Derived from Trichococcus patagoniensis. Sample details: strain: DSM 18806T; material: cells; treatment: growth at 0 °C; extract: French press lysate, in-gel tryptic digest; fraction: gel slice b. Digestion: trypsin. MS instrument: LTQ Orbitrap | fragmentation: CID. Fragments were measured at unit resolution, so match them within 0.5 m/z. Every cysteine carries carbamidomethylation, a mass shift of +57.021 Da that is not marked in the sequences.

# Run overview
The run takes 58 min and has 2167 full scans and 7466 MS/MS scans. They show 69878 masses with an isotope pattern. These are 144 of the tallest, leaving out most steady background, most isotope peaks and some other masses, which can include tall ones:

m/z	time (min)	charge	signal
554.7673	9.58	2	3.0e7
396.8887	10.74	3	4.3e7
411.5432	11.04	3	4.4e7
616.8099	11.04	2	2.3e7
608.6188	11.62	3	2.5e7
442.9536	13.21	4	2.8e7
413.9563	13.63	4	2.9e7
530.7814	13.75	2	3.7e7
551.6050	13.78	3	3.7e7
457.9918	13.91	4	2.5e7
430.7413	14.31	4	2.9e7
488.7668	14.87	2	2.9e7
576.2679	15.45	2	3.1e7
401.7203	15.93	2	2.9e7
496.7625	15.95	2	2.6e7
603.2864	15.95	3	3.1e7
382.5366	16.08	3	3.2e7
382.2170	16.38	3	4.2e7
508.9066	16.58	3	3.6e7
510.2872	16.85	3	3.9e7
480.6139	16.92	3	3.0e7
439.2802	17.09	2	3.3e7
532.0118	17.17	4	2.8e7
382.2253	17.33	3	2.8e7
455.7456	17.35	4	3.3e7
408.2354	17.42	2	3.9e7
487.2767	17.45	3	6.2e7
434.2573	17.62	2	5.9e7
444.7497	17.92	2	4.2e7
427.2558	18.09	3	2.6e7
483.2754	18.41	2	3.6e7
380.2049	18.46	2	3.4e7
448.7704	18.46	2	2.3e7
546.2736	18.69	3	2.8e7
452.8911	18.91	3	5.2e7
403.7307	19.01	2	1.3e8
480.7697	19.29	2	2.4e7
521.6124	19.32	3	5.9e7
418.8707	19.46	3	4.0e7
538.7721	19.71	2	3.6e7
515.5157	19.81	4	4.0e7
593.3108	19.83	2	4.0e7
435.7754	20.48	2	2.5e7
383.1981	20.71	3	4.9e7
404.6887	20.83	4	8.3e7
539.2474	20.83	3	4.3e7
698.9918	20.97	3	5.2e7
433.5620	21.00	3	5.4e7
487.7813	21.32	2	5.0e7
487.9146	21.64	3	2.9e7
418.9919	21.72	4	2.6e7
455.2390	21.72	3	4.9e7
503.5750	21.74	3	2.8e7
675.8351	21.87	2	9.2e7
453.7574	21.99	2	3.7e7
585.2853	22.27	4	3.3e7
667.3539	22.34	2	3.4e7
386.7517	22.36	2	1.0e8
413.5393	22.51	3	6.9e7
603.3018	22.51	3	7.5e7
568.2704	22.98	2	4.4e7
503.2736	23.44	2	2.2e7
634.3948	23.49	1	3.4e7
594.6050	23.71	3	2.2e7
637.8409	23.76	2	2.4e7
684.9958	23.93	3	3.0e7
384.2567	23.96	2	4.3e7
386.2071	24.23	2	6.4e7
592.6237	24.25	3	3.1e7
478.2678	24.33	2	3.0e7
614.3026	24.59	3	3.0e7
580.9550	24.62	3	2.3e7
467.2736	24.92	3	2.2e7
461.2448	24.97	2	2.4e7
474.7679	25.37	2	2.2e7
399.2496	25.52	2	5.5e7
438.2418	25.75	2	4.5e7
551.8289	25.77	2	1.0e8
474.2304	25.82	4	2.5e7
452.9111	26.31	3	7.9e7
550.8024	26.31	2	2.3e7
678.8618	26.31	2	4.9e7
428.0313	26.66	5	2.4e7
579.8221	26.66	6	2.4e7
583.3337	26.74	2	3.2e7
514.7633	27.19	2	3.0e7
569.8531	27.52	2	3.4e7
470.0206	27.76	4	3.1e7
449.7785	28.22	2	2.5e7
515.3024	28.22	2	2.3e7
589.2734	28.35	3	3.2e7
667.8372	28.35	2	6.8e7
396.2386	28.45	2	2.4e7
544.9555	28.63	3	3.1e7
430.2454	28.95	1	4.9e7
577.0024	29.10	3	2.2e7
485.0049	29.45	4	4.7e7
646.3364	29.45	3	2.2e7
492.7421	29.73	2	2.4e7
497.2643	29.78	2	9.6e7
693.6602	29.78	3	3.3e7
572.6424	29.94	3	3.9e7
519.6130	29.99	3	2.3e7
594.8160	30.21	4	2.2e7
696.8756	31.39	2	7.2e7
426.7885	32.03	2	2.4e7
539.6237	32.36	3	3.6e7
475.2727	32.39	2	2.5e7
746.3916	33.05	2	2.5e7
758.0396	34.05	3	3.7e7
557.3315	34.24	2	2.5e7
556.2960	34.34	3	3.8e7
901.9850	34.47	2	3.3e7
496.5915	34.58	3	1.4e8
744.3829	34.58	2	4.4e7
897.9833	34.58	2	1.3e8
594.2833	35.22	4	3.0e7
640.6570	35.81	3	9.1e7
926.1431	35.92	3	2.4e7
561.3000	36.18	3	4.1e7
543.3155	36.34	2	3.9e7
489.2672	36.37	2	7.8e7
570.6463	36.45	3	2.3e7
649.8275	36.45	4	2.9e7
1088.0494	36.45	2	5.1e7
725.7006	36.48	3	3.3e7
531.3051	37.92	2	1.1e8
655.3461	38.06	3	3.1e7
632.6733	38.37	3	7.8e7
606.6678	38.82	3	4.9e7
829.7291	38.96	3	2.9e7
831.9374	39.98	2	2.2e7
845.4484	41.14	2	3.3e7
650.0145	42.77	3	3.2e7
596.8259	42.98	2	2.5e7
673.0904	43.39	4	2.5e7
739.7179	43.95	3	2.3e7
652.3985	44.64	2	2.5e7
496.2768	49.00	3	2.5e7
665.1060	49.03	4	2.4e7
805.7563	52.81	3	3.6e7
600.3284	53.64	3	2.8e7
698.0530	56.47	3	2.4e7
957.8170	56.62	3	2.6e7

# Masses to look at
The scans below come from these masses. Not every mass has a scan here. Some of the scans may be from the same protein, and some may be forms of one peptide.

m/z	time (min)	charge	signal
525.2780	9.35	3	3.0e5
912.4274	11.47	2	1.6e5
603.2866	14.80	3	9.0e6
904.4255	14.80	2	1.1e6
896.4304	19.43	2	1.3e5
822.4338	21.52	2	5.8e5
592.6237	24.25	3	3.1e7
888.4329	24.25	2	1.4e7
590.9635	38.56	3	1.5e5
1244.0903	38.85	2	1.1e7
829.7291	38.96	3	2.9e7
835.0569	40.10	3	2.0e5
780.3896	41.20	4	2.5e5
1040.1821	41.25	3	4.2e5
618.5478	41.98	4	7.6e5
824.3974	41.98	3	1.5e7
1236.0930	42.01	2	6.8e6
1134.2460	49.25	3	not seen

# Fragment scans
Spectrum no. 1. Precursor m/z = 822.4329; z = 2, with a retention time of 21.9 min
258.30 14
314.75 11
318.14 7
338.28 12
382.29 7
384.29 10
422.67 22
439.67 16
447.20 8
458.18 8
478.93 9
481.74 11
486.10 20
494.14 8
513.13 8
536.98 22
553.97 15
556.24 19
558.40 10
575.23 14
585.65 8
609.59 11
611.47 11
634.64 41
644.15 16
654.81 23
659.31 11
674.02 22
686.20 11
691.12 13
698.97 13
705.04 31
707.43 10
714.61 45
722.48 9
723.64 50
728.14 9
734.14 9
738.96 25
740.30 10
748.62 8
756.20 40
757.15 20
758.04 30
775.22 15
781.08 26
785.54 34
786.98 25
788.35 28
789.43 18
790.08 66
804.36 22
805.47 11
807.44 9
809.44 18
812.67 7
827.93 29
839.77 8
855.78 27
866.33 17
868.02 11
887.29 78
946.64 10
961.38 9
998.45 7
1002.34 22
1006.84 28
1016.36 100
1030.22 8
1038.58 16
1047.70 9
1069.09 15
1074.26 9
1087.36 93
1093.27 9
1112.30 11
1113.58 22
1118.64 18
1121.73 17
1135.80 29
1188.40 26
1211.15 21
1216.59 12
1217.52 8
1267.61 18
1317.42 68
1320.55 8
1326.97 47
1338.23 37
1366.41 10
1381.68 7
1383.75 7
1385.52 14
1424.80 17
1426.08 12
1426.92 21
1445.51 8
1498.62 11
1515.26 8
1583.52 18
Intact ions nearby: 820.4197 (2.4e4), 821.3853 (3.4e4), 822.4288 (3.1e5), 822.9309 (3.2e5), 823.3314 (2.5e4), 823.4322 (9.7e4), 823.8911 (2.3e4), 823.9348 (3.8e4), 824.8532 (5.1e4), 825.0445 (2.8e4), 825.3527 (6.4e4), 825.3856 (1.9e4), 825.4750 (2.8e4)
What each peak is: 788.35 y7, 887.29 y8 +V, 1016.36 y9 +E, 1087.36 y10 +A, 1188.40 y11 +T, 1317.42 y12 +E, 659.31 y12^2, 1445.51 y13 +Q, 723.64 y13^2, 513.13 y5-H2O, 998.45 y9-H2O, 585.65 y11-H2O^2, 789.43 y7 M+1
Proposed peptide: VVQETAEVQEDVVAK (prob. 99%)
From: Carbohydrate ABC transporter substrate-binding protein (CUT1 family) (C8U37_104100, A0A2T5INT0)

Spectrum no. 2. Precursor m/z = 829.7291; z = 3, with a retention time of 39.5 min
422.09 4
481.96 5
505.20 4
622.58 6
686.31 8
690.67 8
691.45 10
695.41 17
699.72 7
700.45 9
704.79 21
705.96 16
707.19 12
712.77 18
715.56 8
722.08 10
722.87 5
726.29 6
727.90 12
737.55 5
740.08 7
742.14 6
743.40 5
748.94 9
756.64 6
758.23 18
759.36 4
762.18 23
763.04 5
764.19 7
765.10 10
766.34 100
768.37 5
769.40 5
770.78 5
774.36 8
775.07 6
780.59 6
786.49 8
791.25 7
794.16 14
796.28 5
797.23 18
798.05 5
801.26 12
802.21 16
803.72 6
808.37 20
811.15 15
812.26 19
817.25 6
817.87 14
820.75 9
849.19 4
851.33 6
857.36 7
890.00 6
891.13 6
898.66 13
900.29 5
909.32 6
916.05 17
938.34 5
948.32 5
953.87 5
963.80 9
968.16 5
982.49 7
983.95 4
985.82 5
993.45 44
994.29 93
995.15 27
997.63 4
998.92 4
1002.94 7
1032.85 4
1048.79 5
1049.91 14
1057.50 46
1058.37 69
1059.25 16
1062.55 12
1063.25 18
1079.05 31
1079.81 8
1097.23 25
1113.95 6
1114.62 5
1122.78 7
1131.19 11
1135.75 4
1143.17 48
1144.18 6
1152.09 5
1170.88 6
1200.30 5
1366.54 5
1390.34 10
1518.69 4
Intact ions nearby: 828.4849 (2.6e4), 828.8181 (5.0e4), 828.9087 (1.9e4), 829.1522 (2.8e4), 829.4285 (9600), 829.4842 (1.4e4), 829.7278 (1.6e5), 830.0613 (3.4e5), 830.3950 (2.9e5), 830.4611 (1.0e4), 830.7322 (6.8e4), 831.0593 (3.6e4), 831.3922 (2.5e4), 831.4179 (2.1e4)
What each peak is: 1097.23 y10, 704.79 y13^2 +PTI, 857.36 y16^2 +AAY, 916.05 b10, 1079.05 b11 +Y, 1390.34 b14 +PTI, 898.66 b18^2, 1170.88 b23^2, 695.41 b14^2 or y13-H2O^2
Proposed peptide: ALGDNM[Oxidation]GVAAYPTIDFGSGEVQMK (prob. 65%) / ALGDNMGVAAYPTIDFGSGEVQM[Oxidation]K (prob. 25%)
These differ only in where the modification sits.
From: Carbohydrate ABC transporter substrate-binding protein (CUT1 family) (C8U37_104100, A0A2T5INT0)

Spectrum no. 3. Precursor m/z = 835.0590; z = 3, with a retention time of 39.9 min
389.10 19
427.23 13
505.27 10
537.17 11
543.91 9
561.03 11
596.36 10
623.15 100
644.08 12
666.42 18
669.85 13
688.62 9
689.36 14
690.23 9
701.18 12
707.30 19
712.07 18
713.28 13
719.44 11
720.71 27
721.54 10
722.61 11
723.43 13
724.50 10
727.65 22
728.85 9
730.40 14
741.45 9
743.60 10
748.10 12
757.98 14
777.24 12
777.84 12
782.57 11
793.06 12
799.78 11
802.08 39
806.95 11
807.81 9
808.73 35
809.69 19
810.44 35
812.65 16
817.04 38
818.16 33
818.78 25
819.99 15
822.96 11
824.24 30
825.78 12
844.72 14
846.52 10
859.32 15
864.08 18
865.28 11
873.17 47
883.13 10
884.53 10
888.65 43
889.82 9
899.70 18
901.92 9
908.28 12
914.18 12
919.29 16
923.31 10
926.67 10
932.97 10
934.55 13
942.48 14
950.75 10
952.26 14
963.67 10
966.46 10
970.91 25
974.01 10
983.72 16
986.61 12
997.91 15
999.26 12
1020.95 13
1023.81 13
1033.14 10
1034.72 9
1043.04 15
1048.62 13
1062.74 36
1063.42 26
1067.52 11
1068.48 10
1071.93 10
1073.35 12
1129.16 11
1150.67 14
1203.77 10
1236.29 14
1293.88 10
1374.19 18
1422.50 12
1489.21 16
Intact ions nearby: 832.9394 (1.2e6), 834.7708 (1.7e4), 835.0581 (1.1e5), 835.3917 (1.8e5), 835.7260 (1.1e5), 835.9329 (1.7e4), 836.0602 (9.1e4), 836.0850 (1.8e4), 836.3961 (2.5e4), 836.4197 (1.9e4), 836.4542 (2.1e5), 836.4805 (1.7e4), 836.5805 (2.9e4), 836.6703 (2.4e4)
What each peak is: 537.17 y4, 666.42 y5 +E, 723.43 y6 +G, 810.44 y7 +S, 802.08 y14^2, 873.17 y16^2 +AA, 1063.42 b11
Proposed peptide: ALGDNMGVAAYPTIDFGSGEVQM[Dioxidation]K (prob. 35%) / something else (prob. 65%)
From: Carbohydrate ABC transporter substrate-binding protein (CUT1 family) (C8U37_104100, A0A2T5INT0), if the peptide is right

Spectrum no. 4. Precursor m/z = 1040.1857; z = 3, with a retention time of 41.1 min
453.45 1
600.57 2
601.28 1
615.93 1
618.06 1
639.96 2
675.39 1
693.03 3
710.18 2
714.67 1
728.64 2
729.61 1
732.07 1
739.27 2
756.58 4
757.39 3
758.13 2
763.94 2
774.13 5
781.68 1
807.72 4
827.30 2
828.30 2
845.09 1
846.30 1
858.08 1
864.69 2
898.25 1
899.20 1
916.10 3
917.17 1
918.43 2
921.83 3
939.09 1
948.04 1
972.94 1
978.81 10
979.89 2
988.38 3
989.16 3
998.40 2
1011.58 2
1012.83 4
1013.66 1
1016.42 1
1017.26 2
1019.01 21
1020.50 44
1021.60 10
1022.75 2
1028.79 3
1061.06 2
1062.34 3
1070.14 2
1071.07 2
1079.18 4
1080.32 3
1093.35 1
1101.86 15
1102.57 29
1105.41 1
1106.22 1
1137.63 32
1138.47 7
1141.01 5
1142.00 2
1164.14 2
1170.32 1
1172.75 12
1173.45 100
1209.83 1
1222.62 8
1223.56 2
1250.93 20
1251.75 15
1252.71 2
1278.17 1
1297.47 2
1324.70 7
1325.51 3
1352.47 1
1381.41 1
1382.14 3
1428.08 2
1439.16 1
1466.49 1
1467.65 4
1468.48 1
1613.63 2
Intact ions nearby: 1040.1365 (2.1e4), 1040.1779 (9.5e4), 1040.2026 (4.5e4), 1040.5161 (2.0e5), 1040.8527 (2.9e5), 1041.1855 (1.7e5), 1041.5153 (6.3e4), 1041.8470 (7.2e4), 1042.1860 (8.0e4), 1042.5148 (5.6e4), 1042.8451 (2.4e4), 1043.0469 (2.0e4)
What each peak is: 807.72 y15^2, 1020.50 y19^2, 1101.86 y20^2 +Y, 1137.63 y21^2 +A, 1173.45 y22^2 +A, 1222.62 y23^2 +V, 1250.93 y24^2 +G, 1324.70 y25^2 +M[Oxidation], 1467.65 y28^2 +GDN, 978.81 y28^3, 828.30 b9-NH3
Proposed peptide: ALGDNM[Oxidation]GVAAYPTIDFGSGEVQM[Oxidation]KAFLGVK (prob. 99%)
From: Carbohydrate ABC transporter substrate-binding protein (CUT1 family) (C8U37_104100, A0A2T5INT0)

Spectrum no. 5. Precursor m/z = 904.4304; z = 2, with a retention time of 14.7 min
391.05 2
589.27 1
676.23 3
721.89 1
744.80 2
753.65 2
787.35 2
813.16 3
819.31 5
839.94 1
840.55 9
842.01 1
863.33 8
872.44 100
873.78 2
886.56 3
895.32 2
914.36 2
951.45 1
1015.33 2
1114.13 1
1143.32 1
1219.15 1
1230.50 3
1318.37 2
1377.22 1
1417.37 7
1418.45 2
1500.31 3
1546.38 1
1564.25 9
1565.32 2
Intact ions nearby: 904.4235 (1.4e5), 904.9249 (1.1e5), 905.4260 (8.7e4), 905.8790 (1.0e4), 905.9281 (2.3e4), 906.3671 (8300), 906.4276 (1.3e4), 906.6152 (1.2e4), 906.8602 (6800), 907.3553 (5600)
What each peak is: 391.05 y3 +M[Oxidation]PK, 676.23 y6 +SVV, 813.16 y7 +H, 914.36 y8 +T, 1015.33 y9 +T, 1230.50 y11 +SQ, 819.31 y14^2 +MEM[Oxidation], 1318.37 b12, 1417.37 b13 +V, 1564.25 b14 +M[Oxidation], 895.32 precursor-H2O^2, 1418.45 b13 M+1, 1565.32 b14 M+1
Proposed peptide: AVMEM[Oxidation]SQTTHSVVM[Oxidation]PK (prob. 85%) / AVM[Oxidation]EMSQTTHSVVM[Oxidation]PK (prob. 10%)
These differ only in where the modification sits.
From: Carbohydrate ABC transporter substrate-binding protein (CUT1 family) (C8U37_104100, A0A2T5INT0)

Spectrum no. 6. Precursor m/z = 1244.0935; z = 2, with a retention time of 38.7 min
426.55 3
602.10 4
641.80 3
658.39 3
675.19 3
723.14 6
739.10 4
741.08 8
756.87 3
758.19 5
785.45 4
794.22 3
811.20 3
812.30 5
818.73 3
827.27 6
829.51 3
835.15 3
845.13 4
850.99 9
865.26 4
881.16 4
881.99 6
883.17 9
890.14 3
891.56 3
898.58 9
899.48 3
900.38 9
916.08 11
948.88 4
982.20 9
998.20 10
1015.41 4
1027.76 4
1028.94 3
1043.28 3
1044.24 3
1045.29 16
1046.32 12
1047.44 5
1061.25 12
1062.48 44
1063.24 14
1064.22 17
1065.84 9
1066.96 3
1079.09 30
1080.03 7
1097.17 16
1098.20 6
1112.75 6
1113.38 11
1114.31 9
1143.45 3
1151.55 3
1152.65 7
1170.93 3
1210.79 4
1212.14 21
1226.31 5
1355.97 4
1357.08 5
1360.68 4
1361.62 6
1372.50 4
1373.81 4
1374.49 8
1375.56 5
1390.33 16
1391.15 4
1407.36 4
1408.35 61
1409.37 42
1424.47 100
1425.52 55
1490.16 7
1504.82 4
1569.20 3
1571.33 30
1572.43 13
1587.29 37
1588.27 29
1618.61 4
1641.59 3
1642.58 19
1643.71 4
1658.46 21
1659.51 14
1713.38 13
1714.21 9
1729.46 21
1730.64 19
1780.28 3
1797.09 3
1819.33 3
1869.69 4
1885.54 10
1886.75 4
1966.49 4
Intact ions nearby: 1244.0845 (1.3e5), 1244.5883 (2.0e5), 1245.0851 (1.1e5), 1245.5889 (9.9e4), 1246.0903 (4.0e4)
What each peak is: 850.99 y8, 998.20 y9 +F, 1113.38 y10 +D, 1226.31 y11 +I, 1424.47 y13 +PT, 1587.29 y14 +Y, 1658.46 y15 +A, 1729.46 y16 +A, 865.26 y16^2, 1885.54 y18 +GV, 1065.84 y20^2 +NM, 602.10 b6, 758.19 b8 +GV, 900.38 b10 +AA, 1374.49 b14, 1966.49 b20, 1407.36 y13-NH3, 1641.59 y15-NH3, 741.08 b8-NH3, 811.20 b9-H2O, 883.17 b10-NH3, 1045.29 b11-H2O, 1618.61 b16-H2O, 1114.31 y10 M+1, 1375.56 b14 M+1, 1425.52 y13 M+1, 1588.27 y14 M+1, 1659.51 y15 M+1, 1730.64 y16 M+1
Proposed peptide: ALGDNMGVAAYPTIDFGSGEVQM[Oxidation]K (prob. 99%)
From: Carbohydrate ABC transporter substrate-binding protein (CUT1 family) (C8U37_104100, A0A2T5INT0)

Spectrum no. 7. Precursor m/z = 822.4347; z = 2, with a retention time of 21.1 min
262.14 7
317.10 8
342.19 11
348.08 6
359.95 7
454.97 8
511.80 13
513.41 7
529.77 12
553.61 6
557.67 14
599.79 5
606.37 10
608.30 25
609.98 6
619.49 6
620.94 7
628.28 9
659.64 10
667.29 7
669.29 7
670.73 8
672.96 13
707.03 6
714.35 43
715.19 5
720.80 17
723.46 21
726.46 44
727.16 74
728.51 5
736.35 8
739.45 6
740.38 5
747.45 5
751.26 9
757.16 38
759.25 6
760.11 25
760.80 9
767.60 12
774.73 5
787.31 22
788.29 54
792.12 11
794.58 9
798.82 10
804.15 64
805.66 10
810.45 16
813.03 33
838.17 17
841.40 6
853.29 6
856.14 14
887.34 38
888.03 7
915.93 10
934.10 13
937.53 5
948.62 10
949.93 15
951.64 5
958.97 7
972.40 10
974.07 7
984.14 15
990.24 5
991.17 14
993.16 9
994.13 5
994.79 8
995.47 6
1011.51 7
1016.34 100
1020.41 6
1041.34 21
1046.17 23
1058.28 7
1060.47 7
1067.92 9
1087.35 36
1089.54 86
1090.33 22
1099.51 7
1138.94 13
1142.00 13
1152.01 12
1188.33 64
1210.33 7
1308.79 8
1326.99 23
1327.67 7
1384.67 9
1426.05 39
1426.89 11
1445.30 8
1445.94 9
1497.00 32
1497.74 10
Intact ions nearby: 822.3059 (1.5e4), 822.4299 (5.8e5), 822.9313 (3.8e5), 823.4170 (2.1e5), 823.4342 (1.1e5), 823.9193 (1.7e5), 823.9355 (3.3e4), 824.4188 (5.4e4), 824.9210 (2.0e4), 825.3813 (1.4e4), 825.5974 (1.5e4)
The same precursor as scan 1. Shared peaks include scan 1's y7, y8, y9, y10, y11, y12^2 and y13^2.
What each peak is: 317.10 y3 +VAK, 788.29 y7, 887.34 y8 +V, 1016.34 y9 +E, 1087.35 y10 +A, 1188.33 y11 +T, 659.64 y12^2 +E, 723.46 y13^2 +Q, 628.28 b6, 757.16 b7 +E, 856.14 b8 +V, 714.35 y13-H2O^2, 838.17 b8-H2O, 1210.33 b11-H2O, 813.03 precursor-H2O^2
Proposed peptide: VVQETAEVQEDVVAK (prob. 99%)
From: Carbohydrate ABC transporter substrate-binding protein (CUT1 family) (C8U37_104100, A0A2T5INT0)

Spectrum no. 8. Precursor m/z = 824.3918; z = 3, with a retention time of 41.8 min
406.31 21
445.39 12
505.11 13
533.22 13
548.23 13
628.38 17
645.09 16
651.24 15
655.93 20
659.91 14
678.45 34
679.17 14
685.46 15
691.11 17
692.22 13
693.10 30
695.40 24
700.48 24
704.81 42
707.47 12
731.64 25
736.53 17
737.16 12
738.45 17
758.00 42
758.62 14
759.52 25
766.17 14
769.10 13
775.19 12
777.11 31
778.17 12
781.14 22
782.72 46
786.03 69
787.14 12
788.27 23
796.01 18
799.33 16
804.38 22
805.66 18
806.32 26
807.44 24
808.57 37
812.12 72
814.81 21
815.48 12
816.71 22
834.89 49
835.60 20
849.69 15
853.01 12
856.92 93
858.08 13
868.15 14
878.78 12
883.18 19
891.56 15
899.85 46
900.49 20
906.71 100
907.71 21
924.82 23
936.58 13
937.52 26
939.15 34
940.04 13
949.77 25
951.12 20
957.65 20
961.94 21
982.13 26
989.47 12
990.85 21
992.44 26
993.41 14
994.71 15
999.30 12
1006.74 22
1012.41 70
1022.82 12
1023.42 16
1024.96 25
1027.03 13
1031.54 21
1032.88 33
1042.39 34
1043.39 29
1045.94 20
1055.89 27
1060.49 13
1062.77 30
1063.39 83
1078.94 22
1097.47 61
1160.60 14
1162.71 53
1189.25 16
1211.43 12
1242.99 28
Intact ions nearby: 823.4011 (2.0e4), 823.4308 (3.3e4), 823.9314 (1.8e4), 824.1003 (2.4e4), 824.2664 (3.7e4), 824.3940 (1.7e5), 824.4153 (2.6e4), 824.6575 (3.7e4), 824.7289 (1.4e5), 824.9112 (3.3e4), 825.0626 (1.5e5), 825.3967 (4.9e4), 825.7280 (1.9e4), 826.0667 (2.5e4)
What each peak is: 505.11 y4, 691.11 y6 +GE, 1097.47 y10, 704.81 y13^2 +PTI, 906.71 y17^2, 900.49 b10, 1063.39 b11 +Y, 1160.60 b12 +P, 1162.71 b23^2
Proposed peptide: ALGDNMGVAAYPTIDFGSGEVQMK (prob. 99%)
From: Carbohydrate ABC transporter substrate-binding protein (CUT1 family) (C8U37_104100, A0A2T5INT0)

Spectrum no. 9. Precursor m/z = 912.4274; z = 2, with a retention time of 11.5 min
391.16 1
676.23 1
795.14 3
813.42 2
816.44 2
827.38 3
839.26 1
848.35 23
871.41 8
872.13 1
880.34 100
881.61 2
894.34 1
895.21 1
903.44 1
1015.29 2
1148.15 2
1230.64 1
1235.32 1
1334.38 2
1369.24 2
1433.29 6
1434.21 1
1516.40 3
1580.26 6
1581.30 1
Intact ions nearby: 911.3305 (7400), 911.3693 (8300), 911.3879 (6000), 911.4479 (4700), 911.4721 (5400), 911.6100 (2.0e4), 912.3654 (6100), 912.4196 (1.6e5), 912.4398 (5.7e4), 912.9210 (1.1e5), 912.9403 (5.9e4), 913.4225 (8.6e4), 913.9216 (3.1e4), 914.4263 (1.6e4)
What each peak is: 676.23 y6, 827.38 y14^2, 1148.15 b10, 1235.32 b11 +S, 1334.38 b12 +V, 1433.29 b13 +V, 1580.26 b14 +M[Oxidation], 795.14 y7-H2O, 1434.21 b13 M+1, 1581.30 b14 M+1
Proposed peptide: AVMEM[Dioxidation]SQTTHSVVM[Oxidation]PK (prob. 20%) / AVM[Dioxidation]EMSQTTHSVVM[Oxidation]PK (prob. 20%) / something else (prob. 60%)
These differ only in where the modification sits.
From: Carbohydrate ABC transporter substrate-binding protein (CUT1 family) (C8U37_104100, A0A2T5INT0), if the peptide is right

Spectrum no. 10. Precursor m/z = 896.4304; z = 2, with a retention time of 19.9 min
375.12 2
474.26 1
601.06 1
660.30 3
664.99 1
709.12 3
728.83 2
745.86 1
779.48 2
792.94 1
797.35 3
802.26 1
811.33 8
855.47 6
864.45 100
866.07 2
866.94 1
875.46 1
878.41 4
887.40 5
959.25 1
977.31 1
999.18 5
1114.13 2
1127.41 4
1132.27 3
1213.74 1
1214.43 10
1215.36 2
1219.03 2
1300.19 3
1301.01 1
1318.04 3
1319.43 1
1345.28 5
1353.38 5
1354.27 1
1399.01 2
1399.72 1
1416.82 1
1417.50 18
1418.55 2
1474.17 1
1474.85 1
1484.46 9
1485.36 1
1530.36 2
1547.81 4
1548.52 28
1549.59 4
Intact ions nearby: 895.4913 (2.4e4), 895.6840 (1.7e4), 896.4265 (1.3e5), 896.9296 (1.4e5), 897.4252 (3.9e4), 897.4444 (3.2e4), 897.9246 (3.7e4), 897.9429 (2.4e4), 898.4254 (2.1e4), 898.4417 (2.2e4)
Relative to scan 5, this peptide measures about 16.00 Da lighter. Shared peaks include scan 5's b13. Moved by the same mass: that scan's b14 to 1548.52, y3 to 375.12, y6 to 660.30, y7 to 797.35, y9 to 999.18.
What each peak is: 375.12 y3 +MPK, 660.30 y6 +SVV, 797.35 y7 +H, 999.18 y9 +TT, 1127.41 y10 +Q, 1214.43 y11 +S, 811.33 y14^2 +M[Oxidation]EM, 1132.27 b10, 1417.50 b13 +SVV, 709.12 b13^2, 1548.52 b14 +M, 866.07 a8, 887.40 precursor-H2O^2, 1215.36 y11 M+1, 1418.55 b13 M+1, 1549.59 b14 M+1
Proposed peptide: AVM[Oxidation]EMSQTTHSVVMPK (prob. 65%) / AVMEM[Oxidation]SQTTHSVVMPK (prob. 35%)
These differ only in where the modification sits.
From: Carbohydrate ABC transporter substrate-binding protein (CUT1 family) (C8U37_104100, A0A2T5INT0)

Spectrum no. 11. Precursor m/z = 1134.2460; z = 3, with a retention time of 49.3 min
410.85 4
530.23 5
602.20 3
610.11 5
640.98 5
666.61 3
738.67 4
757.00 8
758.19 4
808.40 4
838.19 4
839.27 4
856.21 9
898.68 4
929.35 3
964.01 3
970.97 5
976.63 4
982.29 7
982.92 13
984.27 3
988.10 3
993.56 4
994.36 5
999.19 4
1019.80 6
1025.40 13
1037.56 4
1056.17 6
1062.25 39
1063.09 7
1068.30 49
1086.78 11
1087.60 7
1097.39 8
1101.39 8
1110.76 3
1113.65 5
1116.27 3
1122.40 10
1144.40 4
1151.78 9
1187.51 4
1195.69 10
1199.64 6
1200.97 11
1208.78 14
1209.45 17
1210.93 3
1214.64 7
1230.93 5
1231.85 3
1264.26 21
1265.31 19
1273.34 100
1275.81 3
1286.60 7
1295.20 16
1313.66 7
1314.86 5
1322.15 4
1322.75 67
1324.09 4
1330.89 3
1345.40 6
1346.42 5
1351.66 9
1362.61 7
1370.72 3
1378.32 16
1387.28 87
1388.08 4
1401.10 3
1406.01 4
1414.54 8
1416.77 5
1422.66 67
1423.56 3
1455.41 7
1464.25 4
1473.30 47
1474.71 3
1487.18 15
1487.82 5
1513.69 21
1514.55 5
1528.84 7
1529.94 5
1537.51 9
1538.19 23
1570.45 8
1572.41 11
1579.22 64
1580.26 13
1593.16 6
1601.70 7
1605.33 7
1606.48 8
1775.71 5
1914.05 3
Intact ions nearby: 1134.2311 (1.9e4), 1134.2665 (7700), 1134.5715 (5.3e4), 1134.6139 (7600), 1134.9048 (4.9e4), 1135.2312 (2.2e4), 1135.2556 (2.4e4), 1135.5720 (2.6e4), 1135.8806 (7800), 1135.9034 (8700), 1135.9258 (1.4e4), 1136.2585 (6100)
Compared with scan 7, this peptide measures about 1756.86 Da heavier. Recurring here: scan 7's b8. Shifted by that mass, divided by the ion's charge: scan 7's y12^2 to 1538.19 (y28^2 here), y13^2 to 1601.70 (y29^2 here).
What each peak is: 1214.64 y11, 1474.71 y13 +EM, 1775.71 y16 +AVM, 988.10 y18^2 +AK, 1037.56 y19^2 +V, 1086.78 y20^2 +V, 1209.45 y22^2 +ED, 1273.34 y23^2 +Q, 1322.75 y24^2 +V, 1387.28 y25^2 +E, 1422.66 y26^2 +A, 1473.30 y27^2 +T, 982.92 y27^3, 1538.19 y28^2 +E, 1601.70 y29^2 +Q, 1068.30 y29^3, 1101.39 y30^3 +V, 856.21 b8, 1113.65 b10 +QE, 964.01 b18^2, 1513.69 b28^2, 1579.22 b29^2 +M, 1264.26 y23-H2O^2, 1378.32 y25-H2O^2, 1570.45 b29-H2O^2, 1414.54 b26^2 or y26-NH3^2
Proposed peptide: VVQETAEVQEDVVAKAVMEMSQTTHSVVMPK (prob. 99%)
From: Carbohydrate ABC transporter substrate-binding protein (CUT1 family) (C8U37_104100, A0A2T5INT0)

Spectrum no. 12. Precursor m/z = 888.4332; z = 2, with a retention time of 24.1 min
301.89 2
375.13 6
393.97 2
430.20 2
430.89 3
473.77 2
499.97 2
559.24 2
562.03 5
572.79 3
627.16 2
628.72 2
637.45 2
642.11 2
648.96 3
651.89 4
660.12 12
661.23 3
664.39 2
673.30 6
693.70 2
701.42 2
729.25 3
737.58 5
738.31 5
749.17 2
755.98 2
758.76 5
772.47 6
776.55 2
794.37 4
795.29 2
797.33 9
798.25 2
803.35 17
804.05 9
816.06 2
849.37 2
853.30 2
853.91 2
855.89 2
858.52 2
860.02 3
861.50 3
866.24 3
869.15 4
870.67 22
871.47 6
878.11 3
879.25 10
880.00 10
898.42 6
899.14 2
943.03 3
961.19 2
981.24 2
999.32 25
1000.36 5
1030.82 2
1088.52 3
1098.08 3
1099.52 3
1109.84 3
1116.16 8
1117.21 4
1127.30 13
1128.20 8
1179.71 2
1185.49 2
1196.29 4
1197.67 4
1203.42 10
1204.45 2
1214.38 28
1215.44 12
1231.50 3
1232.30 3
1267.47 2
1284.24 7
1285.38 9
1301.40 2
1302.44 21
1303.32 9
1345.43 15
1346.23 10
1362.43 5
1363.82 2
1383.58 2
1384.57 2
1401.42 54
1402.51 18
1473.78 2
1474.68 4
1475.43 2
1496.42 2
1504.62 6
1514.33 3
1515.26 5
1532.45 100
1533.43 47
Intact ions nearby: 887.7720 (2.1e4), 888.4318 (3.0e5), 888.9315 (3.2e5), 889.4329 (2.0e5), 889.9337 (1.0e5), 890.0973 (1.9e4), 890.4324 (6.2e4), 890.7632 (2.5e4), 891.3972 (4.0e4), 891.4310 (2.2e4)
What each peak is: 375.13 y3 +MPK, 660.12 y6 +SVV, 797.33 y7 +H, 898.42 y8 +T, 999.32 y9 +T, 1127.30 y10 +Q, 1214.38 y11 +S, 1345.43 y12 +M, 673.30 y12^2, 1474.68 y13 +E, 803.35 y14^2 +M, 301.89 b3 +AVM, 430.89 b4 +E, 562.03 b5 +M, 648.96 b6 +S, 878.11 b8 +QT, 1116.16 b10 +TH, 1203.42 b11 +S, 1302.44 b12 +V, 1401.42 b13 +V, 1532.45 b14 +M, 642.11 y6-H2O, 1196.29 y11-H2O, 860.02 b8-H2O, 1284.24 b12-H2O, 1285.38 b12-NH3, 1383.58 b13-H2O, 1514.33 b14-H2O, 879.25 precursor-H2O^2, 661.23 y6 M+1, 798.25 y7 M+1, 1000.36 y9 M+1, 1117.21 b10 M+1, 1128.20 y10 M+1, 1204.45 b11 M+1, 1215.44 y11 M+1, 1303.32 b12 M+1, 1384.57 b13-H2O M+1, 1402.51 b13 M+1, 1533.43 b14 M+1
Proposed peptide: AVMEMSQTTHSVVMPK (prob. 99%)
From: Carbohydrate ABC transporter substrate-binding protein (CUT1 family) (C8U37_104100, A0A2T5INT0)

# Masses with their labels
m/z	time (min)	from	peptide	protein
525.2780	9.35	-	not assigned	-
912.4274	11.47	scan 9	AVMEM[Dioxidation]SQTTHSVVM[Oxidation]PK (only a guess)	Carbohydrate ABC transporter substrate-binding protein (CUT1 family) (A0A2T5INT0), if the peptide is right
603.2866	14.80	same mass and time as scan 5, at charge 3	AVMEM[Oxidation]SQTTHSVVM[Oxidation]PK (site uncertain)	Carbohydrate ABC transporter substrate-binding protein (CUT1 family) (A0A2T5INT0)
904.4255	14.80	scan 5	AVMEM[Oxidation]SQTTHSVVM[Oxidation]PK (site uncertain)	Carbohydrate ABC transporter substrate-binding protein (CUT1 family) (A0A2T5INT0)
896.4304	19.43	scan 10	AVM[Oxidation]EMSQTTHSVVMPK (site uncertain)	Carbohydrate ABC transporter substrate-binding protein (CUT1 family) (A0A2T5INT0)
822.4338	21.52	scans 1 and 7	VVQETAEVQEDVVAK	Carbohydrate ABC transporter substrate-binding protein (CUT1 family) (A0A2T5INT0)
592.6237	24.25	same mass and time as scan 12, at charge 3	AVMEMSQTTHSVVMPK	Carbohydrate ABC transporter substrate-binding protein (CUT1 family) (A0A2T5INT0)
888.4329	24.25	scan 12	AVMEMSQTTHSVVMPK	Carbohydrate ABC transporter substrate-binding protein (CUT1 family) (A0A2T5INT0)
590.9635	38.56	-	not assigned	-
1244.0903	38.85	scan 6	ALGDNMGVAAYPTIDFGSGEVQM[Oxidation]K	Carbohydrate ABC transporter substrate-binding protein (CUT1 family) (A0A2T5INT0)
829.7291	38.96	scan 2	ALGDNM[Oxidation]GVAAYPTIDFGSGEVQMK (site uncertain)	Carbohydrate ABC transporter substrate-binding protein (CUT1 family) (A0A2T5INT0)
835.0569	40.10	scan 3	ALGDNMGVAAYPTIDFGSGEVQM[Dioxidation]K (only a guess)	Carbohydrate ABC transporter substrate-binding protein (CUT1 family) (A0A2T5INT0), if the peptide is right
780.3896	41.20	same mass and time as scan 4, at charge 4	ALGDNM[Oxidation]GVAAYPTIDFGSGEVQM[Oxidation]KAFLGVK	Carbohydrate ABC transporter substrate-binding protein (CUT1 family) (A0A2T5INT0)
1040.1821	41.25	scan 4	ALGDNM[Oxidation]GVAAYPTIDFGSGEVQM[Oxidation]KAFLGVK	Carbohydrate ABC transporter substrate-binding protein (CUT1 family) (A0A2T5INT0)
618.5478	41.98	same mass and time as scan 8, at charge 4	ALGDNMGVAAYPTIDFGSGEVQMK	Carbohydrate ABC transporter substrate-binding protein (CUT1 family) (A0A2T5INT0)
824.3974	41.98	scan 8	ALGDNMGVAAYPTIDFGSGEVQMK	Carbohydrate ABC transporter substrate-binding protein (CUT1 family) (A0A2T5INT0)
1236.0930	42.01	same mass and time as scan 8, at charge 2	ALGDNMGVAAYPTIDFGSGEVQMK	Carbohydrate ABC transporter substrate-binding protein (CUT1 family) (A0A2T5INT0)
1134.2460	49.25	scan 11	VVQETAEVQEDVVAKAVMEMSQTTHSVVMPK	Carbohydrate ABC transporter substrate-binding protein (CUT1 family) (A0A2T5INT0)

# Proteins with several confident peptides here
- Scans 1, 2, 4, 5, 6, 7, 8, 10, 11 and 12: 5 peptides of Carbohydrate ABC transporter substrate-binding protein (CUT1 family) (C8U37_104100, A0A2T5INT0). These scans cover residues 273-302 and 344-374 of its 424 residues. Scans 3 and 9 may belong here too.